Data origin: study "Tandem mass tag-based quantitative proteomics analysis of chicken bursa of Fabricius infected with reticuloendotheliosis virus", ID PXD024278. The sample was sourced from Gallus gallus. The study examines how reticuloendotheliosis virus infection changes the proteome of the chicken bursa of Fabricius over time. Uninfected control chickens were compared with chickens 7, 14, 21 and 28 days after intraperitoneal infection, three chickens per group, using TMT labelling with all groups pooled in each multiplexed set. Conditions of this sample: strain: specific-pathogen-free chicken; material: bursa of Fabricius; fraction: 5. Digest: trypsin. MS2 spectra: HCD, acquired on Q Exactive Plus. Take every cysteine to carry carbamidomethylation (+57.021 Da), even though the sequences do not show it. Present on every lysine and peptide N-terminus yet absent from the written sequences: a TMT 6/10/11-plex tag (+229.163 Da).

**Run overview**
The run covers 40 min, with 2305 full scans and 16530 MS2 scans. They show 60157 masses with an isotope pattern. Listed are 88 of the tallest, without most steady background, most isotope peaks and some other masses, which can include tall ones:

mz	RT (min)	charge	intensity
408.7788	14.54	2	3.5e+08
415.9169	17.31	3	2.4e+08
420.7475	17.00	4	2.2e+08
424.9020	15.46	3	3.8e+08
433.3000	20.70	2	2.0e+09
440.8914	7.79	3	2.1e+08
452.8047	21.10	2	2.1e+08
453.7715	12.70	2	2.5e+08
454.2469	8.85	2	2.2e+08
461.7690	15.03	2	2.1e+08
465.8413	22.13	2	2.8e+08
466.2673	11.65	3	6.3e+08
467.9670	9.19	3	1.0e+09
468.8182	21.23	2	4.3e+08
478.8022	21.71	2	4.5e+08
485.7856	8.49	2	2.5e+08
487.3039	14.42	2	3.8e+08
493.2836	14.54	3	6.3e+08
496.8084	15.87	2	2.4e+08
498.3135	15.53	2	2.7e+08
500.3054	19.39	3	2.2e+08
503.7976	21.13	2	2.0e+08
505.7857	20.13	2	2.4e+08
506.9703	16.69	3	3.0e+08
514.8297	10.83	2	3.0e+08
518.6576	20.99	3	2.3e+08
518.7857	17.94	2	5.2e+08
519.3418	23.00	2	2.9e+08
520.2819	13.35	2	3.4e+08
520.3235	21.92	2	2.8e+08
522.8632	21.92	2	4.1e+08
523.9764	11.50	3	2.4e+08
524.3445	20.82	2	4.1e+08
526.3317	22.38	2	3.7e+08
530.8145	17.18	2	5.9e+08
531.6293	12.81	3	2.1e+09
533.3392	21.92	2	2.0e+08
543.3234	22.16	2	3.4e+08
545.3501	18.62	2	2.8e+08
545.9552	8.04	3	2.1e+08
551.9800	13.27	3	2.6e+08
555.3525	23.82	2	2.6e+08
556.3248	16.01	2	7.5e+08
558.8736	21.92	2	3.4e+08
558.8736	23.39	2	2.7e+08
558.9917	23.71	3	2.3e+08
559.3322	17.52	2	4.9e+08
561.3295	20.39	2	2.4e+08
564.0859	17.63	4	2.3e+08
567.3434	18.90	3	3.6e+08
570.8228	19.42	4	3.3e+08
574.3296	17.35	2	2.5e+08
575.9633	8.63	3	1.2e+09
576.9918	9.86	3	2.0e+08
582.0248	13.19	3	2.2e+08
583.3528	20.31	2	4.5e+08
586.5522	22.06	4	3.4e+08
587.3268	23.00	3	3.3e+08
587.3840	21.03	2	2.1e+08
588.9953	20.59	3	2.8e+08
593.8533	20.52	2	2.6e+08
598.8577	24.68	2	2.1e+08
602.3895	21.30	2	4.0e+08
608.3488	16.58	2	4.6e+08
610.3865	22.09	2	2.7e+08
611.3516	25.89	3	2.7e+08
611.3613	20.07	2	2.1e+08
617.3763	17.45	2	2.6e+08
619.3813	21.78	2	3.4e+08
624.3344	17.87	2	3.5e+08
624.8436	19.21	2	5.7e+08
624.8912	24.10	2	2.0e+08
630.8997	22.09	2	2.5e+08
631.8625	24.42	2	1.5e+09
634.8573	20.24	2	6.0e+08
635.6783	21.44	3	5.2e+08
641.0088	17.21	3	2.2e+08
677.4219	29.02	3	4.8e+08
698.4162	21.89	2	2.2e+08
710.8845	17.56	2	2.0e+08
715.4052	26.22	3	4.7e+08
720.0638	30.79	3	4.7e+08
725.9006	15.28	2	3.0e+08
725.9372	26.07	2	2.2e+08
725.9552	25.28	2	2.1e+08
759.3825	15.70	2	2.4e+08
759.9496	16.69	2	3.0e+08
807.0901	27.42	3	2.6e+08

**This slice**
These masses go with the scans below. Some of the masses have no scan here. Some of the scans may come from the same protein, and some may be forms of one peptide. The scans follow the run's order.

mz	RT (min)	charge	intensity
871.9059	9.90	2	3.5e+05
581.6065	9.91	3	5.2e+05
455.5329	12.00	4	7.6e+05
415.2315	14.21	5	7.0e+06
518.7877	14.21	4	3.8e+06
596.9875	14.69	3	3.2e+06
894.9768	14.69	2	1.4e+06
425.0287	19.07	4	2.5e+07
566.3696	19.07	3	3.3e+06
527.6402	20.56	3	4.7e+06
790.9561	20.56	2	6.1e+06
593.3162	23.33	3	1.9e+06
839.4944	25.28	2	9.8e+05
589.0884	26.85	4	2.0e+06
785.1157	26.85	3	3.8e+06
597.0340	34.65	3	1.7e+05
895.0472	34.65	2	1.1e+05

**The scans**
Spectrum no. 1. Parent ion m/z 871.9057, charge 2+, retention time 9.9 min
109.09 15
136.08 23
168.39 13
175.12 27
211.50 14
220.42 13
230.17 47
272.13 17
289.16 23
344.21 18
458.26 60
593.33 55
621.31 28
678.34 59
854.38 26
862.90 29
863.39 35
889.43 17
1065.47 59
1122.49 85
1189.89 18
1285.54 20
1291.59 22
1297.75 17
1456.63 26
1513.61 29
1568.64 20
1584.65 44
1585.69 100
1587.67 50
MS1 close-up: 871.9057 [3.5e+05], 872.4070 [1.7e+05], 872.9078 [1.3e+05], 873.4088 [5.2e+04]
Top candidate: GGNYGPGGSGGSGGYGGR
Confidence: 99%
Source protein: Heterogeneous nuclear ribonucleoprotein A2/B1 (HNRNPA2B1, Q5ZME1)
Marked peaks: y1 +R 175.12, y3 +GG 289.16, y10 854.38, y13 +PGG 1065.47, y14 +G 1122.49, y15 +Y 1285.54, y17 +GN 1456.63, b2 +GG 344.21, b3 +N 458.26, b4 +Y 621.31, b5 +G 678.34, b8 +PGG 889.43, b14 1291.59, y3-NH3 272.13, a4 593.33, precursor-H2O(2+) 862.90, precursor-NH3(2+) 863.39, imm Y 136.08, intact tag 230.17

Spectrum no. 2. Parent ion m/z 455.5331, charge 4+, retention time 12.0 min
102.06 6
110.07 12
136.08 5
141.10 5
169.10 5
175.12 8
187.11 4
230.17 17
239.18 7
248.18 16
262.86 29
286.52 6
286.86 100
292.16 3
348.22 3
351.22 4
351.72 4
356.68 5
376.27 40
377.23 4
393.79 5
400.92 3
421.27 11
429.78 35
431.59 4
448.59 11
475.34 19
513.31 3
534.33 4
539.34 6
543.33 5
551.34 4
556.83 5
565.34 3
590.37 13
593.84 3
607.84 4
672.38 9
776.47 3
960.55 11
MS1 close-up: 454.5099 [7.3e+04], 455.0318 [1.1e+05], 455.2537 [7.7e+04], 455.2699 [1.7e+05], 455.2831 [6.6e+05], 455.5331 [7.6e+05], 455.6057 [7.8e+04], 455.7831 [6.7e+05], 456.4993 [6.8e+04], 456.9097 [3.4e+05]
Top candidate: RKDPSSVDVK selected as M+1
Confidence: 99%
Source protein: Tyrosine-protein phosphatase non-receptor type 1 (PTPN1, O13016)
Marked peaks: y1 +K 376.27, y2 +V 475.34, y3 +D 590.37, y5 +SV 776.47, y7 +PS 960.55, b3(2+) +RKD 429.78, b3(3+) 286.86, b5(3+) +PS 348.22, b6(2+) +S 565.34, b6(3+) 377.23, b8(2+) +VD 672.38, b8(3+) 448.59, b3-NH3(2+) 421.27, b5-NH3(2+) 513.31, int(SV-H2O) 169.10, int(SV) 187.11, intact tag 230.17

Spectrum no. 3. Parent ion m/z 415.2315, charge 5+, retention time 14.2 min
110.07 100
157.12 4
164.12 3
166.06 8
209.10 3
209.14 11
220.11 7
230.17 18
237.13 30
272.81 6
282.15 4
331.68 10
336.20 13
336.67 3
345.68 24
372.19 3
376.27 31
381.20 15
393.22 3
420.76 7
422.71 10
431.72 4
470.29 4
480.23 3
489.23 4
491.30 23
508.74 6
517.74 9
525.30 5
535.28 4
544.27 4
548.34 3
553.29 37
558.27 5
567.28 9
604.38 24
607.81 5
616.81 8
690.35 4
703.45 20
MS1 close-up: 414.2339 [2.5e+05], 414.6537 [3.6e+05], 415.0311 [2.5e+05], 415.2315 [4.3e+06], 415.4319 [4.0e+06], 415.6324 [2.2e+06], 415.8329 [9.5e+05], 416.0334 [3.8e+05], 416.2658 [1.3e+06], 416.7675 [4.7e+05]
Top candidate: ADHHATN[+0.9840]GVVHVIDK
Confidence: 98%
Source protein: Transforming growth factor-beta-induced protein ig-h3 (TGFBI, A0A8V0YG54)
Marked peaks: y1 +K 376.27, y2 +D 491.30, y3 +I 604.38, y4 +V 703.45, y5(2+) +H 420.76, y6(2+) +V 470.29, y8(2+) +GV 548.34, b3 +ADH 553.29, b4 +H 690.35, b4(2+) 345.68, b5(2+) +A 381.20, b6(2+) +T 431.72, b7(2+) +N[+0.9840] 489.23, b8(2+) +G 517.74, b9(2+) +V 567.28, b10(2+) +V 616.81, b3-H2O 535.28, b4-H2O(2+) 336.67, b5-H2O(2+) 372.19, b6-H2O(2+) 422.71, b7-H2O(2+) 480.23, b8-H2O(2+) 508.74, b9-H2O(2+) 558.27, b10-H2O(2+) 607.81, a3 525.30, int(HA) 209.10, int(VH-CO) 209.14, int(VH) 237.13, int(VVH) 336.20, int(GVVH) 393.22, imm H 110.07, intact tag 230.17

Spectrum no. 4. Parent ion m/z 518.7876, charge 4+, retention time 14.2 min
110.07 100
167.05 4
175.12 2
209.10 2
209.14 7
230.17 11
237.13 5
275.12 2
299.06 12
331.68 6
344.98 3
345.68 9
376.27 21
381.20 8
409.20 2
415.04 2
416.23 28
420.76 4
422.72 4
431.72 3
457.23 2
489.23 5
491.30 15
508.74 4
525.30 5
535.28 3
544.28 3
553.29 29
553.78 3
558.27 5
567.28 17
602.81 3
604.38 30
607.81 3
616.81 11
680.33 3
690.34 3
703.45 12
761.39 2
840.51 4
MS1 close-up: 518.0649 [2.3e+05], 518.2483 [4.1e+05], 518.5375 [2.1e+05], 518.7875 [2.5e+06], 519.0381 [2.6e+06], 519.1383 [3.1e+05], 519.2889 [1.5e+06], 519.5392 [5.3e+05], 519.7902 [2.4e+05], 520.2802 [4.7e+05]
Same neutral mass as scan 3, in a different charge state and at about the same time. Recurring here: scan 3's b7(2+), b9(2+), b10(2+), y1, y2, y3, y4 and y5(2+).
Top candidate: ADHHATN[+0.9840]GVVHVIDK
Confidence: 98%
Source protein: Transforming growth factor-beta-induced protein ig-h3 (TGFBI, A0A8V0YG54)
Marked peaks: y1 +K 376.27, y2 +D 491.30, y3 +I 604.38, y4 +V 703.45, y5 +H 840.51, y5(2+) 420.76, b2 +AD 416.23, b3 +H 553.29, b4 +H 690.34, b4(2+) 345.68, b5 +A 761.39, b5(2+) 381.20, b6(2+) +T 431.72, b7(2+) +N[+0.9840] 489.23, b9(2+) +GV 567.28, b10(2+) +V 616.81, b11(3+) +H 457.23, b3-H2O 535.28, b6-H2O(2+) 422.72, b8-H2O(2+) 508.74, b9-H2O(2+) 558.27, b10-H2O(2+) 607.81, a3 525.30, int(HA) 209.10, int(VH-CO) 209.14, int(VH) 237.13, int(HH) 275.12, imm H 110.07, intact tag 230.17

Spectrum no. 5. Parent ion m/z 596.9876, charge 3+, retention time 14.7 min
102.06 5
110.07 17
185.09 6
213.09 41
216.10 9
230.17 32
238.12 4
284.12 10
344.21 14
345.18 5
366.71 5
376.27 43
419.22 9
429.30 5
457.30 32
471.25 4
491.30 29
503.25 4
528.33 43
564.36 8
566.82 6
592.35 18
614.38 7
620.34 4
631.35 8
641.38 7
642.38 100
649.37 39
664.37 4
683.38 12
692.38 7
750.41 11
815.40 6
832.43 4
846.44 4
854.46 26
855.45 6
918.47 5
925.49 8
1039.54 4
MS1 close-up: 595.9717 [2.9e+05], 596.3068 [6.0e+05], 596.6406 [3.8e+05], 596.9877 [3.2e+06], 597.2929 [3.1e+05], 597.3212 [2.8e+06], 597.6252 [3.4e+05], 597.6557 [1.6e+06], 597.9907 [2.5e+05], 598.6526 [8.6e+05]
Top candidate: NLANPDANTGTDK
Confidence: 99%
Source protein: NF-kappa-B-repressing factor (RCJMB04_31o11, Q5ZHZ7)
Marked peaks: y1 +K 376.27, y2 +D 491.30, y3 +T 592.35, y4 +G 649.37, y5 +T 750.41, b1 +N 344.21, b2 +L 457.30, b3 +A 528.33, b4 +N 642.38, b6 +PD 854.46, b7 +A 925.49, b8 +N 1039.54, y5-H2O(2+) 366.71, y6-H2O 846.44, y7-NH3 918.47, a2 429.30, a4 614.38, int(PD-CO) 185.09, int(PD) 213.09, int(NT) 216.10, int(PDA) 284.12, intact tag 230.17

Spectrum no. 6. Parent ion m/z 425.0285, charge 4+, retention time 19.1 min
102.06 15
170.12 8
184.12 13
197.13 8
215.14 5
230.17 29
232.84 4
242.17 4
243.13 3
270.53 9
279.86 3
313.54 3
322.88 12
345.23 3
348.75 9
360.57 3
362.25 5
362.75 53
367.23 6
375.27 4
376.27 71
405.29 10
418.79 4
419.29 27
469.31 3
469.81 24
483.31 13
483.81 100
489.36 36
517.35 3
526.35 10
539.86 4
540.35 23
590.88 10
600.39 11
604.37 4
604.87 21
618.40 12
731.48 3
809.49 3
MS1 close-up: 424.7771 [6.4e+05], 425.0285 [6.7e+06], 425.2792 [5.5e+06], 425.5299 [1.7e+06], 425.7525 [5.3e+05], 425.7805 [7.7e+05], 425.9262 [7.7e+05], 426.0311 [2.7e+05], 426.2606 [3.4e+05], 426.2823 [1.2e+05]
Top candidate: HKLELEIK
Confidence: 99%
Source protein: Calcyclin-binding protein (CACYBP, A0A8V0YGN9)
Marked peaks: y1 +K 376.27, y2 +I 489.36, y3 +E 618.40, y4 +L 731.48, b1 +H 367.23, b1(2+) 184.12, b2(2+) +K 362.75, b2(3+) 242.17, b3(2+) +L 419.29, b3(3+) 279.86, b4(2+) +E 483.81, b4(3+) 322.88, b5(2+) +L 540.35, b5(3+) 360.57, b6(2+) +E 604.87, y3-H2O 600.39, int(LE-CO) 215.14, int(LE) 243.13, imm E 102.06, intact tag 230.17

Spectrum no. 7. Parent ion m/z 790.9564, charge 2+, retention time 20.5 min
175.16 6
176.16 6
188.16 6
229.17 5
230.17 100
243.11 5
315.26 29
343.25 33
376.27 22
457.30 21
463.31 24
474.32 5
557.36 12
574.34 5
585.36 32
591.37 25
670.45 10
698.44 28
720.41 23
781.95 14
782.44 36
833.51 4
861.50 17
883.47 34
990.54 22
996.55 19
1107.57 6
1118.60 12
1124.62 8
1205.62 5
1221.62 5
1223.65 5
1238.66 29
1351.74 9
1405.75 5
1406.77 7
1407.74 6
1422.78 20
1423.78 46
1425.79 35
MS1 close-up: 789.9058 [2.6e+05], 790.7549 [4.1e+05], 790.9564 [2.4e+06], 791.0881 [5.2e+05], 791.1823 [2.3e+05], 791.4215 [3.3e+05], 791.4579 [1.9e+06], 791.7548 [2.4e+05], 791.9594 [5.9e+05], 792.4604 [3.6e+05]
Top candidate: INQLYEQSK
Confidence: 99%
Source protein: FERM domain containing kindlin 2 (FERMT2, A0A1D5PU09)
Marked peaks: y1 +K 376.27, y2 +S 463.31, y3 +Q 591.37, y4 +E 720.41, y5 +Y 883.47, y6 +L 996.55, y7 +Q 1124.62, y8 +N 1238.66, b1 +I 343.25, b2 +N 457.30, b3 +Q 585.36, b4 +L 698.44, b5 +Y 861.50, b6 +E 990.54, b7 +Q 1118.60, b8 +S 1205.62, y3-NH3 574.34, y8-NH3 1221.62, a1 315.26, a3 557.36, a4 670.45, a5 833.51, precursor-H2O(2+) 781.95, precursor-NH3(2+) 782.44, int(NQ) 243.11, intact tag 230.17

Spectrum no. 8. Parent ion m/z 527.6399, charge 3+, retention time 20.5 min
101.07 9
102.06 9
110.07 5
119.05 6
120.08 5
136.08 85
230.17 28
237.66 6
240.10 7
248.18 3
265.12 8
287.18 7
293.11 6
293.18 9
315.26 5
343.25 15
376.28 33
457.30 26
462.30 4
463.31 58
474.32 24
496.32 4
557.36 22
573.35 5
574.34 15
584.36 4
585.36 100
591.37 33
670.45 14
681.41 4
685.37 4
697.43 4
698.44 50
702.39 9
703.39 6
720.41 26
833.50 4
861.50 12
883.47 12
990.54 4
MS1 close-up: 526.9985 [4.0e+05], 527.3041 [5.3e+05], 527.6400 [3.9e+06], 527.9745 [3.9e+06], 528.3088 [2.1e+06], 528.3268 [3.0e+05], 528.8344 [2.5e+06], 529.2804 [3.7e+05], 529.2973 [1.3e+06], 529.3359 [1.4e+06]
The same neutral mass as scan 7, in a different charge state and at about the same time. Recurring here: scan 7's b4, b5, b6, y1, y2, y3, y4 and y5.
Top candidate: INQLYEQSK
Confidence: 99%
Source protein: FERM domain containing kindlin 2 (FERMT2, A0A1D5PU09)
Marked peaks: y1 +K 376.28, y2 +S 463.31, y3 +Q 591.37, y4 +E 720.41, y5 +Y 883.47, b1 +I 343.25, b2 +N 457.30, b3 +Q 585.36, b4 +L 698.44, b5 +Y 861.50, b6 +E 990.54, y3-H2O 573.35, y3-NH3 574.34, y3-H2O(2+) 287.18, y4-H2O 702.39, y4-NH3 703.39, b4-NH3 681.41, a1 315.26, a3 557.36, a4 670.45, a5 833.50, int(YE-CO) 265.12, int(YE) 293.11, imm Q 101.07, imm E 102.06, imm Y 136.08, intact tag 230.17

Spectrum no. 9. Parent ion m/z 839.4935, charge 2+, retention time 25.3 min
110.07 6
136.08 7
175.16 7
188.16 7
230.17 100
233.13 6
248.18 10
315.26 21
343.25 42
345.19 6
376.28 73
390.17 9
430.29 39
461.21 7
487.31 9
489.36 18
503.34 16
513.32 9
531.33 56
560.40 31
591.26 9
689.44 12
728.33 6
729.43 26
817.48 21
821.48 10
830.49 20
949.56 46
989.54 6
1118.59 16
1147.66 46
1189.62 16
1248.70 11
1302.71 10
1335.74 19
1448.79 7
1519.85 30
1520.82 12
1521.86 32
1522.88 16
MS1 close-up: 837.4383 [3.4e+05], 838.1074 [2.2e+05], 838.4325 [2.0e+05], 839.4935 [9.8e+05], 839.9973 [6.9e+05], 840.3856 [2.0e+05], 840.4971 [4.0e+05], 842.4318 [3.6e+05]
Top candidate: LSTPTPYEAIK
Confidence: 99%
Source protein: glyceraldehyde-3-phosphate dehydrogenase (phosphorylating) (LOC107051217, A0A8V0X2I8)
Marked peaks: y1 +K 376.28, y2 +I 489.36, y3 +A 560.40, y4 +E 689.44, y6 +PY 949.56, y8 +PT 1147.66, y9 +T 1248.70, y10 +S 1335.74, b1 +L 343.25, b2 +S 430.29, b3 +T 531.33, b5 +PT 729.43, b7 +PY 989.54, b8 +E 1118.59, b9 +A 1189.62, b10 +I 1302.71, b3-H2O 513.32, a1 315.26, a3 503.34, precursor-H2O(2+) 830.49, int(PYE) 390.17, int(PYEA) 461.21, imm Y 136.08, intact tag 230.17

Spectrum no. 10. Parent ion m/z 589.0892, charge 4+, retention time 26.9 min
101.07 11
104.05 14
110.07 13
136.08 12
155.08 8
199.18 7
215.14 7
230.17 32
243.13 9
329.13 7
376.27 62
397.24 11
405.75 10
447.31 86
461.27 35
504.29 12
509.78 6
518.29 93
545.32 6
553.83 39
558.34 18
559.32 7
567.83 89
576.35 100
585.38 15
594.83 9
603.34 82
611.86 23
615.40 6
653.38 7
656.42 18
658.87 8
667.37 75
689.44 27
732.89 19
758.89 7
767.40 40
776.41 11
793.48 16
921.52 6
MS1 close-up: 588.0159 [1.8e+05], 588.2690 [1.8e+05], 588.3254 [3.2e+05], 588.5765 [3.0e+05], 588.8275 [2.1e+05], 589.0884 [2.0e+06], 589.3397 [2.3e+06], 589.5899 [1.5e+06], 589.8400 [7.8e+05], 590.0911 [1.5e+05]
Top candidate: ILEAHQNVAQMSLIEAK
Confidence: 99%
Source protein: FERM domain containing kindlin 2 (FERMT2, A0A1D5PU09)
Marked peaks: y1 +K 376.27, y2 +A 447.31, y3 +E 576.35, y4 +I 689.44, b3 +ILE 585.38, b4 +A 656.42, b5 +H 793.48, b5(2+) 397.24, b6 +Q 921.52, b6(2+) 461.27, b7(2+) +N 518.29, b8(2+) +V 567.83, b9(2+) +A 603.34, b10(2+) +Q 667.37, b11(2+) +M 732.89, b12(2+) +S 776.41, y3-H2O 558.34, b7-NH3(2+) 509.78, b8-NH3(2+) 559.32, b9-NH3(2+) 594.83, b12-H2O(2+) 767.40, int(LE-CO) 215.14, int(LE) 243.13, imm Q 101.07, imm M 104.05, imm H 110.07, intact tag 230.17

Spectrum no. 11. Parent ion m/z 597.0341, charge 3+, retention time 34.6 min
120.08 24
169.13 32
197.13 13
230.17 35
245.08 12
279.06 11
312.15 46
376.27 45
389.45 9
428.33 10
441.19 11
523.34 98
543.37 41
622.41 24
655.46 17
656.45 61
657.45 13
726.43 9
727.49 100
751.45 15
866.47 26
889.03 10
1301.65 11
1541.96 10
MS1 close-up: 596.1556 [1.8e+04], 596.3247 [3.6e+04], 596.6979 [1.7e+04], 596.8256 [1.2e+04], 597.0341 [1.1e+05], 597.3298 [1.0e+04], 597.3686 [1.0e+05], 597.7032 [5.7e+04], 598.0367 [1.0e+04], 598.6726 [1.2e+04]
Top candidate: VTLLAPVN[+0.9840]EVFK
Confidence: 90%
Source protein: Transforming growth factor-beta-induced protein ig-h3 (TGFBI, A0A8V0YG54)
Marked peaks: y1 +K 376.27, y2 +F 523.34, y3 +V 622.41, y4 +E 751.45, y5 +N[+0.9840] 866.47, b3 +VTL 543.37, b4 +L 656.45, b5 +A 727.49, int(PV-CO) 169.13, int(PV) 197.13, int(N[+0.9840]E) 245.08, int(PVN[+0.9840]) 312.15, int(PVN[+0.9840]E) 441.19, imm F 120.08, intact tag 230.17

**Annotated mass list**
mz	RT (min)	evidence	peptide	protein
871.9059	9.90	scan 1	GGNYGPGGSGGSGGYGGR	HNRNPA2B1
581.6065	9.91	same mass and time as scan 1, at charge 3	GGNYGPGGSGGSGGYGGR	HNRNPA2B1
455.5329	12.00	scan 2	RKDPSSVDVK selected as M+1	PTPN1
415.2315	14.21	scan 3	ADHHATN[+0.9840]GVVHVIDK	TGFBI
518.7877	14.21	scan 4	ADHHATN[+0.9840]GVVHVIDK	TGFBI
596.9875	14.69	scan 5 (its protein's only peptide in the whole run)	NLANPDANTGTDK	NF-kappa-B-repressing factor (Q5ZHZ7) (rests on one peptide)
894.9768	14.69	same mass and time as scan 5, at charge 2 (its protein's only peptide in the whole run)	NLANPDANTGTDK	NF-kappa-B-repressing factor (Q5ZHZ7) (rests on one peptide)
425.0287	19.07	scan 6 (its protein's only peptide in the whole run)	HKLELEIK	CACYBP (rests on one peptide)
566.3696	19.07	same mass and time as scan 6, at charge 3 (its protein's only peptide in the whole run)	HKLELEIK	CACYBP (rests on one peptide)
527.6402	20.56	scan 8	INQLYEQSK	FERMT2
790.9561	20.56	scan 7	INQLYEQSK	FERMT2
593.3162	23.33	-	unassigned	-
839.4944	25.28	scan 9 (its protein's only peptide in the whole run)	LSTPTPYEAIK	glyceraldehyde-3-phosphate dehydrogenase (phosphorylating) (A0A8V0X2I8) (rests on one peptide)
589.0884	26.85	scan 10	ILEAHQNVAQMSLIEAK	FERMT2
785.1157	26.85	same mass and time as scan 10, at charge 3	ILEAHQNVAQMSLIEAK	FERMT2
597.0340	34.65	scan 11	VTLLAPVN[+0.9840]EVFK	TGFBI
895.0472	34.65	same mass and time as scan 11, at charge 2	VTLLAPVN[+0.9840]EVFK	TGFBI

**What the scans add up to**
- Scans 3, 4 and 11: 2 peptides of Transforming growth factor-beta-induced protein ig-h3 (TGFBI, A0A8V0YG54). These scans cover residues 232-246 and 422-433 of its 700 residues.
- Scans 7, 8 and 10: 2 peptides of FERM domain containing kindlin 2 (FERMT2, A0A1D5PU09). These scans cover residues 324-332 and 579-595 of its 720 residues.